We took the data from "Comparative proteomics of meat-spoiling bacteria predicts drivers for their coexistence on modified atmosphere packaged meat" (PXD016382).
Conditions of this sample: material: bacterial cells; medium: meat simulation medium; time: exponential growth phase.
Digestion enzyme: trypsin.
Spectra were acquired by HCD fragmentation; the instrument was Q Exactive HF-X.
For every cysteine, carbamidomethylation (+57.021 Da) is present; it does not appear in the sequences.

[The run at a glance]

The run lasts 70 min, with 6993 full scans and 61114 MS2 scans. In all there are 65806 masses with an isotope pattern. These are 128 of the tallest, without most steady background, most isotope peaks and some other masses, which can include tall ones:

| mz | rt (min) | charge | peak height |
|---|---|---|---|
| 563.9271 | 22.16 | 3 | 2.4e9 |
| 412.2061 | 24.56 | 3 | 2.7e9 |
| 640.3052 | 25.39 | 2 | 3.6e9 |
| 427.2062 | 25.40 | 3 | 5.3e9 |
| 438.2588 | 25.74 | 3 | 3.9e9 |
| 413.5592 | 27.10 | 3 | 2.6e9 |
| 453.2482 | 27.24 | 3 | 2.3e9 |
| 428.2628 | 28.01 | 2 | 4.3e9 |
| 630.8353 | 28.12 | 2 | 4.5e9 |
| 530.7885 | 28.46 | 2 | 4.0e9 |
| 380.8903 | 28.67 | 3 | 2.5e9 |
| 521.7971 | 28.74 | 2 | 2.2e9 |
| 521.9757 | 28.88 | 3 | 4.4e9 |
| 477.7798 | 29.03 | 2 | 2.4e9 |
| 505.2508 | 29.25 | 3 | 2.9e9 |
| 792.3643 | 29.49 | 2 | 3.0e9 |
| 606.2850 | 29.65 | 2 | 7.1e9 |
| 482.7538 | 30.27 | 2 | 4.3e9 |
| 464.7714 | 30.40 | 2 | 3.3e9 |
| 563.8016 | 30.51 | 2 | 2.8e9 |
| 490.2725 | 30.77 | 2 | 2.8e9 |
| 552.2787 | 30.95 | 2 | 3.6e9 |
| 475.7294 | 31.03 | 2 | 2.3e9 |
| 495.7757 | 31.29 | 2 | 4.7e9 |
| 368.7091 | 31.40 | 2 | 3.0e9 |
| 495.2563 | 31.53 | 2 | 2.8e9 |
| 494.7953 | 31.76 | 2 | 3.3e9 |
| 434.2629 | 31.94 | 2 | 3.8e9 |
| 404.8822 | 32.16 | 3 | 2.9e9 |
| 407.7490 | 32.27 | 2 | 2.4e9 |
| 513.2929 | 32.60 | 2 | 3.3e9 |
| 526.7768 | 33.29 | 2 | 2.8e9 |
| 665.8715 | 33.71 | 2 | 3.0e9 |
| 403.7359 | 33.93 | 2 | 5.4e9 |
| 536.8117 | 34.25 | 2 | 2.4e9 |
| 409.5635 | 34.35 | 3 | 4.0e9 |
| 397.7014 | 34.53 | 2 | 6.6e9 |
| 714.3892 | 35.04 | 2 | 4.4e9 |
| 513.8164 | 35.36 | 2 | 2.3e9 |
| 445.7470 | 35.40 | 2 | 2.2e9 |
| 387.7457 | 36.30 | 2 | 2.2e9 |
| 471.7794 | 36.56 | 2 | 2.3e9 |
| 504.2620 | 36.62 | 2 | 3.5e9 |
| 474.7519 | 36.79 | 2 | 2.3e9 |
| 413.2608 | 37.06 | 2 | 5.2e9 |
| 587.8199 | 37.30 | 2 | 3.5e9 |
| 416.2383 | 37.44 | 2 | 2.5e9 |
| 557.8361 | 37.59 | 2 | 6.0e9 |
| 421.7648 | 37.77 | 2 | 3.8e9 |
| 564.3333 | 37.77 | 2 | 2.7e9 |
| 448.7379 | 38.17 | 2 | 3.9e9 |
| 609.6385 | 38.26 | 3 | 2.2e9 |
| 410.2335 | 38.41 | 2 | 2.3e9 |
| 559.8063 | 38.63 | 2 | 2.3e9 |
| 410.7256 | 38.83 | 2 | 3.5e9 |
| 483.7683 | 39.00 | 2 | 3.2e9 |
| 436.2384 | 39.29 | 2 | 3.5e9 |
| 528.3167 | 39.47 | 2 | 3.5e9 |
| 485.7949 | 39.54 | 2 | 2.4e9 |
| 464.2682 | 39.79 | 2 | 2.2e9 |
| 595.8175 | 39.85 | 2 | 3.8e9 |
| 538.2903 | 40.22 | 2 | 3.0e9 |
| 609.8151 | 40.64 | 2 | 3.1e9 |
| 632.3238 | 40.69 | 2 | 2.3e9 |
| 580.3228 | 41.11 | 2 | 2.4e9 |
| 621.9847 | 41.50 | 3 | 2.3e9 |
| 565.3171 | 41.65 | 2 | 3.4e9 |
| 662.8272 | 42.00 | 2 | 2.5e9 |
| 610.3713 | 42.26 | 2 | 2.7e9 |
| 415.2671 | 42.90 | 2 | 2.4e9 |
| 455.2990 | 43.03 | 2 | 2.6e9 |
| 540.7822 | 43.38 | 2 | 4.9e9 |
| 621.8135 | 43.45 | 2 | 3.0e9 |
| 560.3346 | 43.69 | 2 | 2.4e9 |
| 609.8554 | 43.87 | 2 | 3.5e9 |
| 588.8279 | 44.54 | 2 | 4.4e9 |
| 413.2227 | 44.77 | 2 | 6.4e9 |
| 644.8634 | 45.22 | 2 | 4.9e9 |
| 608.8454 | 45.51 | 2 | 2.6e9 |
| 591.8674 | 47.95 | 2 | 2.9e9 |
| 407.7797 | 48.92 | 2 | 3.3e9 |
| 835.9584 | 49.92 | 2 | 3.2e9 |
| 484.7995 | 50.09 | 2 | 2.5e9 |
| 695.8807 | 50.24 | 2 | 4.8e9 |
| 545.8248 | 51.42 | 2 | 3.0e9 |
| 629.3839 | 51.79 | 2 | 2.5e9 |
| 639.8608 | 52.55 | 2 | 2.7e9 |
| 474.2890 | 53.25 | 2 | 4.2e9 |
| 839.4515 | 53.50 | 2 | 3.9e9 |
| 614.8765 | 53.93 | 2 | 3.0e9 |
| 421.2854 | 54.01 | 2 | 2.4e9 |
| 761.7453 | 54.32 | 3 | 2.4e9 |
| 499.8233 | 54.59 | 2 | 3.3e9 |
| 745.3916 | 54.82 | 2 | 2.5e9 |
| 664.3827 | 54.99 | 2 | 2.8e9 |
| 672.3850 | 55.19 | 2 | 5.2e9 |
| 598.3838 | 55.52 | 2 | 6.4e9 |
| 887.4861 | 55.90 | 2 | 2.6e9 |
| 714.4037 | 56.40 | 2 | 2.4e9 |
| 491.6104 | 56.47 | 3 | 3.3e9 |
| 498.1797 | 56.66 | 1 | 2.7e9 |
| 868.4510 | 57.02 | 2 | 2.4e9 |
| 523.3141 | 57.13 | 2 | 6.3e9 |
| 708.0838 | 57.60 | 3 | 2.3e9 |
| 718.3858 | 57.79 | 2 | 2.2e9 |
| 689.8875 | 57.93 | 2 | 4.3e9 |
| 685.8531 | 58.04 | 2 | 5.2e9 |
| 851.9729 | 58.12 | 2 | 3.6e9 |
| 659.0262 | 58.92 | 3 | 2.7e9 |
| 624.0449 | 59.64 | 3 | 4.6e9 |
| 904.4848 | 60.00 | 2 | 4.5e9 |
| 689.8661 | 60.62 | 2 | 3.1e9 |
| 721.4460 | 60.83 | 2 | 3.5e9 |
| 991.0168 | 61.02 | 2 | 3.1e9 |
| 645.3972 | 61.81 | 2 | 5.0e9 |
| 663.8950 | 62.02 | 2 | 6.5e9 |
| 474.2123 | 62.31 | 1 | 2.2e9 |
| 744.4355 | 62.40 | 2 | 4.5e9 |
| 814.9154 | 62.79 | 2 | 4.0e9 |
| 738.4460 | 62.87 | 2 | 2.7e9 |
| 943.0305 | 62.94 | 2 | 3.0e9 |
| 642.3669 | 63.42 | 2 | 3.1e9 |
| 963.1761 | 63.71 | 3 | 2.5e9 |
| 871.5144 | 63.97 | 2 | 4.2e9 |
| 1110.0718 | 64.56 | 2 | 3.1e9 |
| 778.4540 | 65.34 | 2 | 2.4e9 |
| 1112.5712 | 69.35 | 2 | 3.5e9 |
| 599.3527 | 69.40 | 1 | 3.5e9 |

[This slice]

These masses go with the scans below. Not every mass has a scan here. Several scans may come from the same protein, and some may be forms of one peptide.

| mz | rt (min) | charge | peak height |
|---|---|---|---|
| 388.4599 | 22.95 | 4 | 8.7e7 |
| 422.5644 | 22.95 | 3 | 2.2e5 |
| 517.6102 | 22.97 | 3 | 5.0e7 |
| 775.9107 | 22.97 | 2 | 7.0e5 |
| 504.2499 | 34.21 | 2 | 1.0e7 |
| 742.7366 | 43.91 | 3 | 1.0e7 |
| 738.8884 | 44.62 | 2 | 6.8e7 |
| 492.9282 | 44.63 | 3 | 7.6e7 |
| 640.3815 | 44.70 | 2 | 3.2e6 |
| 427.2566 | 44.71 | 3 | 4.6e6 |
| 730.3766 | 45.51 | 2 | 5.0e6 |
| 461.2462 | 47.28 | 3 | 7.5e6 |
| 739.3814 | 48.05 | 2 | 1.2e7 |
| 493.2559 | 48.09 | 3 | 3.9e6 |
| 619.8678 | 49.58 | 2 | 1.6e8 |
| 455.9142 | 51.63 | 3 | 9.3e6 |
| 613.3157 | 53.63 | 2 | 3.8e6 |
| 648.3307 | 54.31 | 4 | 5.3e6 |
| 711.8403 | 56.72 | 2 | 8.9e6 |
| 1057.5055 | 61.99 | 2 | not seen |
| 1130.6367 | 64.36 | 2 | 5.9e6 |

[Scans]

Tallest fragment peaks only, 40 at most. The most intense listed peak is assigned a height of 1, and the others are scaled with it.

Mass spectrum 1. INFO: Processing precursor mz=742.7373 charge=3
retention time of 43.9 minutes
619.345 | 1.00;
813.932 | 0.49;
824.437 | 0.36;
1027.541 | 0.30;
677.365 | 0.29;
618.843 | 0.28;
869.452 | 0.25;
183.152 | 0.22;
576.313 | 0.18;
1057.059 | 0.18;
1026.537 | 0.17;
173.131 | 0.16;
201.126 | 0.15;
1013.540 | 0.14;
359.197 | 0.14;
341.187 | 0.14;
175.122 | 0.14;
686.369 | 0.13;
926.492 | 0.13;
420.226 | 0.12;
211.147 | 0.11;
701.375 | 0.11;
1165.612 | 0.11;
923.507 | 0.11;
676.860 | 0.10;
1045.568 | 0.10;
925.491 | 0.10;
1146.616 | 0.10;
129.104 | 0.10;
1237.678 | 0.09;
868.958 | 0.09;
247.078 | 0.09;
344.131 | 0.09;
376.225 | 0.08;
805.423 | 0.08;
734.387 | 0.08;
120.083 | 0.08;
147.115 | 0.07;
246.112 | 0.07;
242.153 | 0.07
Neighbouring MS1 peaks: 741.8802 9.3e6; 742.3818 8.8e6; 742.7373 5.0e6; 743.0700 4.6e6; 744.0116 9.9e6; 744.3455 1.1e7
Ranking: {"ISGTLQPQHVNQVFTGVGTSR": "99%"}
Source protein: 2-dehydro-3-deoxyphosphooctonate aldolase (CKN69_04290, A0A7Z8D0G7)
Interpreted peaks: 120.083 -> Imm-F | 173.131 -> a2 | 175.122 -> y1 | 201.126 -> b2 | 242.153 -> internal LQ | 246.112 -> internal SGT | 341.187 -> b4-H2O | 359.197 -> b4 | 420.226 -> y4 | 576.313 -> y6 | 677.365 -> y7 | 701.375 -> y13(2+) | 805.423 -> y15-NH3(2+) | 813.932 -> y15(2+) | 824.437 -> y8 | 868.958 -> y16-H2O(2+) | 869.452 -> y16-NH3(2+) | 923.507 -> y9 | 925.491 -> y17-H2O(2+) | 1013.540 -> y19(2+) | 1026.537 -> b20(2+) | 1057.059 -> y20(2+) | 1165.612 -> y11

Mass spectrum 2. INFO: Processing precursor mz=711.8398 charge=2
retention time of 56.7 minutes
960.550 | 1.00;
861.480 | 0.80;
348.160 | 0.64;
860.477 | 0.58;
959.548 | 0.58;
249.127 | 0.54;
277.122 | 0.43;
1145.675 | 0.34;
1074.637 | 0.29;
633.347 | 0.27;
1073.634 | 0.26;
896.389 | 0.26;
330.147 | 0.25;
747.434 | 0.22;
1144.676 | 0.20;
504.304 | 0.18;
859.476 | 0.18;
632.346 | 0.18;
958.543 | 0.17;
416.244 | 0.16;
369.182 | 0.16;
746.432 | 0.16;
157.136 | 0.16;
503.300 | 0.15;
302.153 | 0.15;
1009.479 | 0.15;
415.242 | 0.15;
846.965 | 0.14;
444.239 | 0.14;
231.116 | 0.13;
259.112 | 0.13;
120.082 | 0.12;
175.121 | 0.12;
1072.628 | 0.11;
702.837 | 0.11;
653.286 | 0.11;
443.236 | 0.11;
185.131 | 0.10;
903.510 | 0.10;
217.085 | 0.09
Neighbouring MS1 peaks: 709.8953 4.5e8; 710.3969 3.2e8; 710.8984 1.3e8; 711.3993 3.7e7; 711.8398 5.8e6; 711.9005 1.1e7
Ranking: {"QADVLGWFDDEK": "90%"}
Source protein: GNAT family N-acetyltransferase (CKN69_04320, A0A4R9CJ47)
Interpreted peaks: 120.082 -> Imm-F | 653.286 -> y5 | 702.837 -> precursor-H2O(2+) | 896.389 -> y7 | 1009.479 -> y8

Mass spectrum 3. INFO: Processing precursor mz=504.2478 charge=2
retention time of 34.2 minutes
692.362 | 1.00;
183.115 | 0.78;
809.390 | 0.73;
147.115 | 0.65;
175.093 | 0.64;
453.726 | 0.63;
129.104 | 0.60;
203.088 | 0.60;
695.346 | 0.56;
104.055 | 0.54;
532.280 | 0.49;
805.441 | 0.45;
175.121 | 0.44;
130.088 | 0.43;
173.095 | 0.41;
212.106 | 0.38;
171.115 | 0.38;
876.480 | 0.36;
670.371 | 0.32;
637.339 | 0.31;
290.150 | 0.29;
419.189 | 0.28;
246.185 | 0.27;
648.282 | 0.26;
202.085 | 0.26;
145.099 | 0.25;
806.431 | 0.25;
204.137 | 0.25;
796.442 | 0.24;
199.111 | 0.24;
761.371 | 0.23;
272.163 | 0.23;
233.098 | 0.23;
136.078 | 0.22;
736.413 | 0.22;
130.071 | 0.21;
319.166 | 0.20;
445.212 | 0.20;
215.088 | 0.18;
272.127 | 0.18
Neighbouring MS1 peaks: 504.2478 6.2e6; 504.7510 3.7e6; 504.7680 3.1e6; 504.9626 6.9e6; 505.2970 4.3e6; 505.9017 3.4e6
Ranking: {"TPNYLEDR": "90%"}
Source protein: 2-dehydro-3-deoxyphosphooctonate aldolase (CKN69_04290, A0A7Z8D0G7)
Interpreted peaks: 136.078 -> Imm-Y | 171.115 -> a2 | 175.121 -> y1 | 199.111 -> b2 | 290.150 -> y2 | 445.212 -> y7-NH3(2+) | 453.726 -> y7(2+) | 532.280 -> y4 | 695.346 -> y5 | 809.390 -> y6

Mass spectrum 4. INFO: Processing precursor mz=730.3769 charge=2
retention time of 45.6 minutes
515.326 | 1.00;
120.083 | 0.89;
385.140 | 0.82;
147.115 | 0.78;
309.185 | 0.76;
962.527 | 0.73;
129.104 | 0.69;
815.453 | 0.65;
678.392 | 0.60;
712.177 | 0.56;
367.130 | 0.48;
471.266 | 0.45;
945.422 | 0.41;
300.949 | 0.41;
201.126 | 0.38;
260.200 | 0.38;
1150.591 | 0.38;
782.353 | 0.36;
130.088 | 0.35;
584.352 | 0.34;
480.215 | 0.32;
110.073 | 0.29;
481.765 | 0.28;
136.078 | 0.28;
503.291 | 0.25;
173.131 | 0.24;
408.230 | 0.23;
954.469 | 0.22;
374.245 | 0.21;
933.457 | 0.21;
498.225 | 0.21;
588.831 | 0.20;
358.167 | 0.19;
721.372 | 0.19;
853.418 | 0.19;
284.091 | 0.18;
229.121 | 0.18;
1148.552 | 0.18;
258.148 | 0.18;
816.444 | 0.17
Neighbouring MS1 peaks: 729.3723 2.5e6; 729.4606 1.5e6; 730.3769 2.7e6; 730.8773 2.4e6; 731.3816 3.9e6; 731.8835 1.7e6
Ranking: {"N[Ammonia-loss]GETIFHYPASLK": "70%", "other": "30%"}
Source protein: Adenylosuccinate synthetase (purA, A0A2R8A4T9), if the peptide is right
Interpreted peaks: 110.073 -> Imm-H | 120.083 -> Imm-F | 129.104 -> y1-H2O | 130.088 -> y1-NH3 | 136.078 -> Imm-Y | 147.115 -> y1 | 173.131 -> internal SL-CO | 201.126 -> internal SL | 260.200 -> y2 | 284.091 -> b3 | 367.130 -> b4-H2O | 385.140 -> b4 | 408.230 -> y7(2+) | 480.215 -> b5-H2O | 481.765 -> y8(2+) | 498.225 -> b5 | 515.326 -> y5 | 588.831 -> y10(2+) | 678.392 -> y6 | 721.372 -> precursor-H2O(2+) | 782.353 -> b7 | 815.453 -> y7 | 945.422 -> b8 | 962.527 -> y8

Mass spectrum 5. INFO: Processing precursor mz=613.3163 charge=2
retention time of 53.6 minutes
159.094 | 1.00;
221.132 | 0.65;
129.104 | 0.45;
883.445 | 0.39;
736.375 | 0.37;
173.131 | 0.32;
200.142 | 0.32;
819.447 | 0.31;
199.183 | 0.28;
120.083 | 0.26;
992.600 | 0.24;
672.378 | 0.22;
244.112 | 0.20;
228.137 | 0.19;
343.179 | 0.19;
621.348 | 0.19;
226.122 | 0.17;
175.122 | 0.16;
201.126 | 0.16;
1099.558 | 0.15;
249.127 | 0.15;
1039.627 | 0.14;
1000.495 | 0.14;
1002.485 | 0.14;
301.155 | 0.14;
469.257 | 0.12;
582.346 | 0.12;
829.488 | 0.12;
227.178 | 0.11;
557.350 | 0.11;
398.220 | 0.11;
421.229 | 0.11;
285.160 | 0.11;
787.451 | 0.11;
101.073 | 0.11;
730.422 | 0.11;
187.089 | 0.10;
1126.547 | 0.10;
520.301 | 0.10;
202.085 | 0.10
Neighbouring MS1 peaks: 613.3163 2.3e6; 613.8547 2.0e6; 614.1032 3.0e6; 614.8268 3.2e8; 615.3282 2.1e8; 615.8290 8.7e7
Ranking: {"VGWFDTVVM[Oxidation]R": "99%"}
Source protein: Adenylosuccinate synthetase (purA, A0A2R8A4T9)
Interpreted peaks: 120.083 -> Imm-F | 129.104 -> a2 | 159.094 -> Imm-W | 175.122 -> y1 | 343.179 -> b3 | 421.229 -> y3 | 520.301 -> y4 | 557.350 -> y5-CH4SO | 621.348 -> y5 | 672.378 -> y6-CH4SO | 736.375 -> y6 | 819.447 -> y7-CH4SO | 883.445 -> y7 | 1126.547 -> y9
Probably co-isolated: TFTVSNVIQEVNKPTLVIAHNK/4 at m/z 613.85, with 249.127 -> b2 | 398.220 -> y3 | 469.257 -> y4 | 582.346 -> y5 | 992.600 -> y9

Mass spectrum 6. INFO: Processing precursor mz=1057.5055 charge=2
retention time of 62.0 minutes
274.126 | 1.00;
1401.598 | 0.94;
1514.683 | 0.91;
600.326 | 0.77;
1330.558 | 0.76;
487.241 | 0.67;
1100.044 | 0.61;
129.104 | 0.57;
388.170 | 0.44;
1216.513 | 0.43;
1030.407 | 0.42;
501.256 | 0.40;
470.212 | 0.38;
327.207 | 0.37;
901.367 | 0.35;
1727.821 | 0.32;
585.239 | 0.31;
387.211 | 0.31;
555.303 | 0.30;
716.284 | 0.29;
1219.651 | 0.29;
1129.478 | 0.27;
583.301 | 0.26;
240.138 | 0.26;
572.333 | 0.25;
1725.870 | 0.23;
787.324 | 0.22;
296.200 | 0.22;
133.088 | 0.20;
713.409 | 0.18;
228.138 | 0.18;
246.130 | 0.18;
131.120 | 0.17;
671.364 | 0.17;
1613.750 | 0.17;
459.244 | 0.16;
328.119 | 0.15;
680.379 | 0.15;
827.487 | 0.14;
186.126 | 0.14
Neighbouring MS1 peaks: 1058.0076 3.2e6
Ranking: {"ICLNVLANSVENAMDCYK": "99%"}
Source protein: 2-dehydro-3-deoxyphosphooctonate aldolase (CKN69_04290, A0A7Z8D0G7)
Interpreted peaks: 129.104 -> y1-H2O | 228.138 -> internal LN | 246.130 -> a2 | 274.126 -> b2 | 327.207 -> internal LNV | 387.211 -> b3 | 388.170 -> internal CLN | 470.212 -> y3 | 487.241 -> internal CLNV | 501.256 -> b4 | 572.333 -> a5 | 583.301 -> b5-NH3 | 585.239 -> y4 | 600.326 -> b5 | 713.409 -> b6 | 716.284 -> y5 | 787.324 -> y6 | 901.367 -> y7 | 1030.407 -> y8 | 1129.478 -> y9 | 1216.513 -> y10 | 1330.558 -> y11 | 1401.598 -> y12 | 1514.683 -> y13 | 1613.750 -> y14

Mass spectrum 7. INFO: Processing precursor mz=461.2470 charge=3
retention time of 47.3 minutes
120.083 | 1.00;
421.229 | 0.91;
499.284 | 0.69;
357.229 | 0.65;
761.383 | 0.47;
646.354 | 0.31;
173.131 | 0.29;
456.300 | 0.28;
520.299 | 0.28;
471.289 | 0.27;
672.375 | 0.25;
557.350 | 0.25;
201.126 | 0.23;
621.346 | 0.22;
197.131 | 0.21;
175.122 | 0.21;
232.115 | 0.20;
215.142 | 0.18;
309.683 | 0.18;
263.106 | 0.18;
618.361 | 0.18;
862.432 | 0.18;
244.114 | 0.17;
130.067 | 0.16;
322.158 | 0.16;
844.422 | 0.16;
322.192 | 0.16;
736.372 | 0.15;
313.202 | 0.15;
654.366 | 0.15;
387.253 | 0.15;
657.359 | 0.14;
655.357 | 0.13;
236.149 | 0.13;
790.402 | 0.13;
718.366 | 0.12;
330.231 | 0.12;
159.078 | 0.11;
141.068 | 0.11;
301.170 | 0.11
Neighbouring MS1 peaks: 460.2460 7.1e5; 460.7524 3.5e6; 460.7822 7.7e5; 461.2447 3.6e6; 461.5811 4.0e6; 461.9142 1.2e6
Relative to scan 5, the neutral mass is about 156.10 Da heavier. The peaks in common include scan 5's y1, y3, y4, y5 and y6. Shifted by that mass: scan 5's b3 to 499.284 (b4 here).
Ranking: {"RVGWFDTVVM[Oxidation]R": "99%"}
Source protein: Adenylosuccinate synthetase (purA, A0A2R8A4T9)
Interpreted peaks: 120.083 -> Imm-F | 173.131 -> internal TV-CO | 175.122 -> y1 | 201.126 -> internal TV | 263.106 -> internal FD | 313.202 -> b3 | 322.158 -> y2 | 357.229 -> y3-CH4SO | 421.229 -> y3 | 456.300 -> y4-CH4SO | 471.289 -> a4 | 499.284 -> b4 | 520.299 -> y4 | 557.350 -> y5-CH4SO | 618.361 -> a5 | 621.346 -> y5 | 646.354 -> b5 | 672.375 -> y6-CH4SO | 718.366 -> y6-H2O | 736.372 -> y6 | 761.383 -> b6 | 844.422 -> b7-H2O | 862.432 -> b7

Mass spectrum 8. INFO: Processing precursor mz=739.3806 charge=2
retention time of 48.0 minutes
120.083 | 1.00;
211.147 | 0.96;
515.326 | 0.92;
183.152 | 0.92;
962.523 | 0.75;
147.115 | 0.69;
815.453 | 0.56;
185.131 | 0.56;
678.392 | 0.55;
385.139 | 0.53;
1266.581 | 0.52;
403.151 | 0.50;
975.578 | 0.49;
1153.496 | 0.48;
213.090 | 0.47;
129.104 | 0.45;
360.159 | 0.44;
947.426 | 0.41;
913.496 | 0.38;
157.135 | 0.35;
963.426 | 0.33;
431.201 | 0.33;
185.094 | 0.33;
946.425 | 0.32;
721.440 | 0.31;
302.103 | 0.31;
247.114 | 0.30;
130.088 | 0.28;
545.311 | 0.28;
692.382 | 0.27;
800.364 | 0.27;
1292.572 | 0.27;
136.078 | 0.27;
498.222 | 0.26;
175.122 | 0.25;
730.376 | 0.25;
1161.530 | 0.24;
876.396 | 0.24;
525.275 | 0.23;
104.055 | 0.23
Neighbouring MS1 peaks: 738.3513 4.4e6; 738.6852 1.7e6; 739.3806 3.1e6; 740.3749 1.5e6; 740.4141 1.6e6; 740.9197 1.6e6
Ranking: {"N[Deamidated]GETIFHYPASLK": "98%"}
Source protein: Adenylosuccinate synthetase (purA, A0A2R8A4T9)
Interpreted peaks: 120.083 -> Imm-F | 129.104 -> y1-H2O | 130.088 -> y1-NH3 | 136.078 -> Imm-Y | 147.115 -> y1 | 302.103 -> b3 | 385.139 -> b4-H2O | 403.151 -> b4 | 498.222 -> b5-H2O | 515.326 -> y5 | 678.392 -> y6 | 730.376 -> precursor-H2O(2+) | 800.364 -> b7 | 815.453 -> y7 | 962.523 -> y8 | 963.426 -> b8

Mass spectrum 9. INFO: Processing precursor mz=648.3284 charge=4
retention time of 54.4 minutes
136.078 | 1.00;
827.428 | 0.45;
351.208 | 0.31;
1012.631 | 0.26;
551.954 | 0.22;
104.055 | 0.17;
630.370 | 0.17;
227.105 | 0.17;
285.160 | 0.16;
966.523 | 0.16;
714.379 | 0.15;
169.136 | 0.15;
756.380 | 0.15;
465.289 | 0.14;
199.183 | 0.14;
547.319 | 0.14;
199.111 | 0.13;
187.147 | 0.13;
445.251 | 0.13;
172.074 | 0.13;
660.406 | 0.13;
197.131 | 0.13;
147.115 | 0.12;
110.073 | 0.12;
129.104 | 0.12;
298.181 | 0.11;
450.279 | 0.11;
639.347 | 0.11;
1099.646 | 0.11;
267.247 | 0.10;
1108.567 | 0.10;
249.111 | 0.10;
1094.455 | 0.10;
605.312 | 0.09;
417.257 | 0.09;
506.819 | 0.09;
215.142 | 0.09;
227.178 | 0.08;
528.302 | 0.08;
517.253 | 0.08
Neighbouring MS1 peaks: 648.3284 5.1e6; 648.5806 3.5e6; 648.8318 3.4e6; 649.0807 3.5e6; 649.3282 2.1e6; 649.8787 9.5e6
Ranking: {"MGGLTGVGTYPEYANLGLMHHLMK": "60%", "other": "40%"}
Source protein: GNAT family N-acetyltransferase (CKN69_04320, A0A4R9CJ47), if the peptide is right
Interpreted peaks: 104.055 -> Imm-M | 110.073 -> Imm-H | 129.104 -> y1-H2O | 136.078 -> Imm-Y | 147.115 -> y1 | 285.160 -> internal NLG | 517.253 -> b6 | 528.302 -> y4 | 551.954 -> y14(3+) | 714.379 -> y12(2+) | 756.380 -> b9-H2O | 827.428 -> y14(2+) | 966.523 -> y8

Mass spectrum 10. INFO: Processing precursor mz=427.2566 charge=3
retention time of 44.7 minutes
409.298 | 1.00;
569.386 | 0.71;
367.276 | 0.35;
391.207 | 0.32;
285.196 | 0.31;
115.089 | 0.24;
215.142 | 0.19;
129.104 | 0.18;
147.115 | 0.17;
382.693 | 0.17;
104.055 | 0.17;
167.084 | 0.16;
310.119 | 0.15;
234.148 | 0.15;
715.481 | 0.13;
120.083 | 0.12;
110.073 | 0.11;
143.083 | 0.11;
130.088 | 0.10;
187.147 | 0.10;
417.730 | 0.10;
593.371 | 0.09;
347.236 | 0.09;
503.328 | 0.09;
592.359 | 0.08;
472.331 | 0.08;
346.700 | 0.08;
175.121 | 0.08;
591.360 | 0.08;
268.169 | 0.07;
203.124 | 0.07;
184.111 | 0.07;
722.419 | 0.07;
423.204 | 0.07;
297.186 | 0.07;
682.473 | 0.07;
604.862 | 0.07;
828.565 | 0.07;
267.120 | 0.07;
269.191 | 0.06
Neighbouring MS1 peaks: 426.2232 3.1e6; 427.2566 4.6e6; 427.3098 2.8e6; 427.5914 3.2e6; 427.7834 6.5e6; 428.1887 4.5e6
Ranking: {"AADGHIVLGVLSK": "99%"}
Source protein: 2-dehydro-3-deoxyphosphooctonate aldolase (CKN69_04290, A0A7Z8D0G7)
Interpreted peaks: 110.073 -> Imm-H | 115.089 -> a2 | 129.104 -> y1-H2O | 130.088 -> y1-NH3 | 143.083 -> b2 | 147.115 -> y1 | 215.142 -> y4-NH3(2+) | 234.148 -> y2 | 310.119 -> internal DGH | 347.236 -> y3 | 417.730 -> b9(2+) | 423.204 -> internal DGHI | 503.328 -> y5 | 604.862 -> y12(2+) | 715.481 -> y7 | 828.565 -> y8

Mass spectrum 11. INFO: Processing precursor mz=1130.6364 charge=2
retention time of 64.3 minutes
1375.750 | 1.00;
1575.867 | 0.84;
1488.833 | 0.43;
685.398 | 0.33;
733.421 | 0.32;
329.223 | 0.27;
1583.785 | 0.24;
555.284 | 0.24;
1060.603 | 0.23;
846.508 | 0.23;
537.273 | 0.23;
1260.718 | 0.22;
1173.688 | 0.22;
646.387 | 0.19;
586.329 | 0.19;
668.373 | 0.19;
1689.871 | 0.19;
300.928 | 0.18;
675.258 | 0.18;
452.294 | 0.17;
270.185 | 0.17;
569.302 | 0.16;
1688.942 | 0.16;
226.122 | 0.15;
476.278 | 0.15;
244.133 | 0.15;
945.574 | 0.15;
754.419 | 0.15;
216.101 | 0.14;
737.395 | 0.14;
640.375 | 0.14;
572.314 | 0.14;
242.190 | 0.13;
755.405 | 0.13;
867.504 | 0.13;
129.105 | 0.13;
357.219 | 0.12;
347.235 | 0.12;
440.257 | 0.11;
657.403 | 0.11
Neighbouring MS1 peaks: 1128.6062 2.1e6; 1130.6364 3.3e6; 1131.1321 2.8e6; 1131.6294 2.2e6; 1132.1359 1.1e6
Ranking: {"VSGITNLSLN[Deamidated]SIDVLSGLETVK": "99%"}
Source protein: Adenylosuccinate synthetase (purA, A0A2R8A4T9)
Interpreted peaks: 129.105 -> y1-H2O | 216.101 -> internal TN | 226.122 -> b3-H2O | 244.133 -> b3 | 329.223 -> y3-H2O | 347.235 -> y3 | 357.219 -> b4 | 440.257 -> b5-H2O | 476.278 -> y4 | 555.284 -> b6-NH3 | 572.314 -> b6 | 646.387 -> y6 | 657.403 -> a7 | 668.373 -> b7-NH3 | 685.398 -> b7 | 733.421 -> y7 | 754.419 -> b8-H2O | 755.405 -> b8-NH3 | 846.508 -> y8 | 867.504 -> b9-H2O | 945.574 -> y9 | 1060.603 -> y10 | 1173.688 -> y11 | 1260.718 -> y12 | 1375.750 -> y13 | 1488.833 -> y14 | 1575.867 -> y15 | 1688.942 -> y16

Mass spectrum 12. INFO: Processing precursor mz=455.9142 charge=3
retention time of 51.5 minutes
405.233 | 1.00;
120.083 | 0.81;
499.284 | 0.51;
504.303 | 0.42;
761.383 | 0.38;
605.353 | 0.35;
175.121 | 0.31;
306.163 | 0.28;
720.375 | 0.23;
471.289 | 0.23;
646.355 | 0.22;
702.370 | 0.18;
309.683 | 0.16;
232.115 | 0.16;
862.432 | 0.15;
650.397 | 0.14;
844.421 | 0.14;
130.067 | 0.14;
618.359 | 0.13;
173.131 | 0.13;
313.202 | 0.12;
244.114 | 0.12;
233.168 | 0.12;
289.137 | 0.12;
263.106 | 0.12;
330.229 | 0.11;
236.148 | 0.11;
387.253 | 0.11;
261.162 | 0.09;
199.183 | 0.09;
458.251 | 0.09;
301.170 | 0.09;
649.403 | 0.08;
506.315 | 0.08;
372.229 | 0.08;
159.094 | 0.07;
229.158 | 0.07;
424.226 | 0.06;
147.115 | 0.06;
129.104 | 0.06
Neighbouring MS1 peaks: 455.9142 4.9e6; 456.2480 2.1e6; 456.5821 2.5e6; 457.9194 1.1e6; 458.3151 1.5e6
Relative to scan 7, the neutral mass is about 16.00 Da lighter. The peaks in common include that scan's b3, b4, b5, b6, b7 and y1. Moved by the same mass: scan 7's y2 to 306.163, y3 to 405.233, y4 to 504.303, y5 to 605.353, y6 to 720.375.
Ranking: {"RVGWFDTVVMR": "99%"}
Source protein: Adenylosuccinate synthetase (purA, A0A2R8A4T9)
Interpreted peaks: 120.083 -> Imm-F | 159.094 -> Imm-W | 175.121 -> y1 | 263.106 -> internal FD | 289.137 -> y2-NH3 | 306.163 -> y2 | 313.202 -> b3 | 405.233 -> y3 | 471.289 -> a4 | 499.284 -> b4 | 504.303 -> y4 | 605.353 -> y5 | 618.359 -> a5 | 646.355 -> b5 | 702.370 -> y6-H2O | 720.375 -> y6 | 761.383 -> b6 | 844.421 -> b7-H2O | 862.432 -> b7

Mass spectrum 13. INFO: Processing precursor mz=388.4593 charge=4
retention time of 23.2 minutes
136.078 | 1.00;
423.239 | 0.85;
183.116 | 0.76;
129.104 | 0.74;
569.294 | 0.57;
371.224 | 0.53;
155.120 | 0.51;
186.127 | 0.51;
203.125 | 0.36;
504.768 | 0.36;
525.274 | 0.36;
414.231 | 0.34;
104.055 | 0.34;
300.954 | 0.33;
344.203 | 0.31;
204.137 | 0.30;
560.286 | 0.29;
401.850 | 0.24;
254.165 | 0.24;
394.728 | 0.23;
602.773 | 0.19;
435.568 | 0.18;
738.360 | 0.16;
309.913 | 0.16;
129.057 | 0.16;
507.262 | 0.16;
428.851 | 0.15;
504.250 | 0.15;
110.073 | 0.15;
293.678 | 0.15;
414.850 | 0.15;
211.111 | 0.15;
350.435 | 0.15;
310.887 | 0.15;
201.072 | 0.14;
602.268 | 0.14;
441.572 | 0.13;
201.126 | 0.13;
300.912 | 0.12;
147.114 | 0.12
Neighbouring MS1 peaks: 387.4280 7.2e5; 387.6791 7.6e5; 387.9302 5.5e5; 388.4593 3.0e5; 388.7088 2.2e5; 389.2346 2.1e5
Ranking: {"EVGKEYGTTTGRPR": "99%"}
Source protein: Adenylosuccinate synthetase (purA, A0A2R8A4T9)
Interpreted peaks: 136.078 -> Imm-Y | 186.127 -> internal GK | 201.126 -> a2 | 211.111 -> b2-H2O | 254.165 -> y2-H2O | 293.678 -> y5(2+) | 344.203 -> y6(2+) | 394.728 -> y7(2+) | 414.231 -> y8-H2O(2+) | 423.239 -> y8(2+) | 441.572 -> y12(3+) | 504.768 -> y9(2+) | 525.274 -> b5-H2O | 560.286 -> y10-H2O(2+) | 569.294 -> y10(2+)

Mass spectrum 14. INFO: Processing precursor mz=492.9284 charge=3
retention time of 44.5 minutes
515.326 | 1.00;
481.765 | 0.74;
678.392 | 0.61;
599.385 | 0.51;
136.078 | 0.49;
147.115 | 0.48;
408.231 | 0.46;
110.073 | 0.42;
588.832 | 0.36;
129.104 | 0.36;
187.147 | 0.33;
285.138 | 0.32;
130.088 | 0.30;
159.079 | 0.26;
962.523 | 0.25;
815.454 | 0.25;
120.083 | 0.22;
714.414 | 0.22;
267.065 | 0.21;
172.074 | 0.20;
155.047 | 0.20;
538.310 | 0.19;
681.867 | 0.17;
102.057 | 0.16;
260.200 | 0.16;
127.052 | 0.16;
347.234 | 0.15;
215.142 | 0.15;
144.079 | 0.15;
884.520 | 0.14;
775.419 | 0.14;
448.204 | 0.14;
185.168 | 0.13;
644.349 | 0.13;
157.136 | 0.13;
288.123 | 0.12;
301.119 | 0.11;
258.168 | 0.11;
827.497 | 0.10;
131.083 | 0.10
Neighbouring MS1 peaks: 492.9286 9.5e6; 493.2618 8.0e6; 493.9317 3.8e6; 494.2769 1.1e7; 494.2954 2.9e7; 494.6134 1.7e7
Compared with scan 8, this peptide measures about 0.98 Da lighter. Shared peaks include scan 8's y1, y5, y6, y7 and y8. Moved by the same mass: that scan's b3 to 301.119.
Ranking: {"NGETIFHYPASLK": "99%"}
Source protein: Adenylosuccinate synthetase (purA, A0A2R8A4T9)
Interpreted peaks: 102.057 -> Imm-E | 110.073 -> Imm-H | 120.083 -> Imm-F | 129.104 -> y1-H2O | 130.088 -> y1-NH3 | 136.078 -> Imm-Y | 144.079 -> a2 | 147.115 -> y1 | 155.047 -> b2-NH3 | 172.074 -> b2 | 187.147 -> internal TI-CO | 215.142 -> internal TI | 258.168 -> y5(2+) | 260.200 -> y2 | 285.138 -> internal FH | 288.123 -> internal GET | 301.119 -> b3 | 347.234 -> y3 | 408.231 -> y7(2+) | 448.204 -> internal FHY | 481.765 -> y8(2+) | 515.326 -> y5 | 538.310 -> y9(2+) | 588.832 -> y10(2+) | 644.349 -> y11-H2O(2+) | 678.392 -> y6 | 681.867 -> y12(2+) | 815.454 -> y7 | 962.523 -> y8
Probably co-isolated: TGLDPELIK/2 at m/z 493.29, with 159.079 -> b2 | 599.385 -> y5 | 714.414 -> y6 | 827.497 -> y7 | 884.520 -> y8

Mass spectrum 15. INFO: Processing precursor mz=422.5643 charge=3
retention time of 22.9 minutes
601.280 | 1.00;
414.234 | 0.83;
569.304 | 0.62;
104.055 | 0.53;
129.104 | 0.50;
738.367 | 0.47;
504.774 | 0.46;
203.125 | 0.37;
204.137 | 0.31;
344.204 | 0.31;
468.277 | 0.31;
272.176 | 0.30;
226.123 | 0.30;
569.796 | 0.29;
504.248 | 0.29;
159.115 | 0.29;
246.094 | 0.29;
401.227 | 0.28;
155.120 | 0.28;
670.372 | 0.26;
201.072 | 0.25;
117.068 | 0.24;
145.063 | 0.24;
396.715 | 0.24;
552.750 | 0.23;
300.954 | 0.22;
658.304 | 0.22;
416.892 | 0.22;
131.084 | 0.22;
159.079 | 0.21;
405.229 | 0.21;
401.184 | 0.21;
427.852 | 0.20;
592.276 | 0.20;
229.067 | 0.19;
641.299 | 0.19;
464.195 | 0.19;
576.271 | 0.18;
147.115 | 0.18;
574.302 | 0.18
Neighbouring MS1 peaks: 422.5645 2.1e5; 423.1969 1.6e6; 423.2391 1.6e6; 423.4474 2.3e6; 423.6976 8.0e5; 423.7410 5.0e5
Ranking: {"KEYGTTTGRPR": "45%", "other": "55%"}
Source protein: Adenylosuccinate synthetase (purA, A0A2R8A4T9), if the peptide is right
Interpreted peaks: 272.176 -> y2 | 344.204 -> y6(2+) | 414.234 -> y8-H2O(2+) | 504.774 -> y9(2+) | 569.304 -> y5-NH3 | 670.372 -> y6-NH3

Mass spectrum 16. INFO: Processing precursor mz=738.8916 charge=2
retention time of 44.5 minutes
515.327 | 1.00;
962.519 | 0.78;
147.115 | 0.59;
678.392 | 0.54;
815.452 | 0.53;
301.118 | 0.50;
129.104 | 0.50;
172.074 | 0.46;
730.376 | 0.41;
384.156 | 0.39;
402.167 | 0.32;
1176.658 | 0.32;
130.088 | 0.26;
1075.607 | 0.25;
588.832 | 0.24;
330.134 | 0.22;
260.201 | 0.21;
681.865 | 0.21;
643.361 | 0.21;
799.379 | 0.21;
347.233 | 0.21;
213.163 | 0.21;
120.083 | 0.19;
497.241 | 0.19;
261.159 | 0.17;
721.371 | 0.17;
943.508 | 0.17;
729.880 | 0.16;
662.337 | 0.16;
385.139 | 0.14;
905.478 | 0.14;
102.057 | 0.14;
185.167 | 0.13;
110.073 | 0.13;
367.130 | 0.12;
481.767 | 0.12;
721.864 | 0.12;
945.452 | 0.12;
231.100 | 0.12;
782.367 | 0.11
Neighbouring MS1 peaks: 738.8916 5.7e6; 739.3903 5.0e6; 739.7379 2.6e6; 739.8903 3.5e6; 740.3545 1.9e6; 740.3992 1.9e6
The same neutral mass as scan 14, at another charge and at about the same time. The peaks in common include that scan's y3, y5, y6, y7, y8, y8(2+), y10(2+) and y12(2+).
Ranking: {"NGETIFHYPASLK": "99%"}
Source protein: Adenylosuccinate synthetase (purA, A0A2R8A4T9)
Interpreted peaks: 102.057 -> Imm-E | 110.073 -> Imm-H | 120.083 -> Imm-F | 129.104 -> y1-H2O | 130.088 -> y1-NH3 | 147.115 -> y1 | 172.074 -> b2 | 231.100 -> internal ET | 260.201 -> y2 | 301.118 -> b3 | 347.233 -> y3 | 384.156 -> b4-H2O | 385.139 -> b4-NH3 | 402.167 -> b4 | 481.767 -> y8(2+) | 497.241 -> b5-H2O | 515.327 -> y5 | 588.832 -> y10(2+) | 678.392 -> y6 | 681.865 -> y12(2+) | 729.880 -> precursor-H2O(2+) | 730.376 -> precursor-NH3(2+) | 799.379 -> b7 | 815.452 -> y7 | 962.519 -> y8 | 1075.607 -> y9 | 1176.658 -> y10

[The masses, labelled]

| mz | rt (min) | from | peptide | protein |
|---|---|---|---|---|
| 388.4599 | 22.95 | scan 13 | EVGKEYGTTTGRPR | purA |
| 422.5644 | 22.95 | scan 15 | KEYGTTTGRPR (only a guess) | purA, if the peptide is right |
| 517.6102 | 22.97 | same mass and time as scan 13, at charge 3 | EVGKEYGTTTGRPR | purA |
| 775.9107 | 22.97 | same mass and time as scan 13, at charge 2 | EVGKEYGTTTGRPR | purA |
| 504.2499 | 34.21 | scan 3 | TPNYLEDR | 2-dehydro-3-deoxyphosphooctonate aldolase (A0A7Z8D0G7) |
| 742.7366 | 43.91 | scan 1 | ISGTLQPQHVNQVFTGVGTSR | 2-dehydro-3-deoxyphosphooctonate aldolase (A0A7Z8D0G7) |
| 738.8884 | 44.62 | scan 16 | NGETIFHYPASLK | purA |
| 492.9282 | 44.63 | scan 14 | NGETIFHYPASLK | purA |
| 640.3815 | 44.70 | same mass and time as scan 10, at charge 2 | AADGHIVLGVLSK | 2-dehydro-3-deoxyphosphooctonate aldolase (A0A7Z8D0G7) |
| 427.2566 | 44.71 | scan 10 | AADGHIVLGVLSK | 2-dehydro-3-deoxyphosphooctonate aldolase (A0A7Z8D0G7) |
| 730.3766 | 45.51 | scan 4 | N[Ammonia-loss]GETIFHYPASLK (uncertain) | purA, if the peptide is right |
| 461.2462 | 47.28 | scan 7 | RVGWFDTVVM[Oxidation]R | purA |
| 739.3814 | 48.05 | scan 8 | N[Deamidated]GETIFHYPASLK | purA |
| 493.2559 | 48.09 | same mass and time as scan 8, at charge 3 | N[Deamidated]GETIFHYPASLK | purA |
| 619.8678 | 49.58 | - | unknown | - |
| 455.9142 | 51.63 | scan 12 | RVGWFDTVVMR | purA |
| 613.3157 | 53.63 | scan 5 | VGWFDTVVM[Oxidation]R | purA |
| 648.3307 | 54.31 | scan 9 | MGGLTGVGTYPEYANLGLMHHLMK (uncertain) | GNAT family N-acetyltransferase (A0A4R9CJ47), if the peptide is right |
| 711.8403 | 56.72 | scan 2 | QADVLGWFDDEK | GNAT family N-acetyltransferase (A0A4R9CJ47) |
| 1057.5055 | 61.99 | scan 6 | ICLNVLANSVENAMDCYK | 2-dehydro-3-deoxyphosphooctonate aldolase (A0A7Z8D0G7) |
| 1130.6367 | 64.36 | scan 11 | VSGITNLSLN[Deamidated]SIDVLSGLETVK | purA |

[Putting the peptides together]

- Scans 1, 3, 6 and 10: 4 peptides of 2-dehydro-3-deoxyphosphooctonate aldolase (CKN69_04290, A0A7Z8D0G7). These scans cover residues 4-42 and 83-103 of its 246 residues.
- Scans 5, 7, 8, 11, 12, 13, 14 and 16: 5 peptides of Adenylosuccinate synthetase (purA, A0A2R8A4T9). These scans cover residues 291-315, 320-341 and 349-361 of its 430 residues. Scans 4 and 15 may belong here too.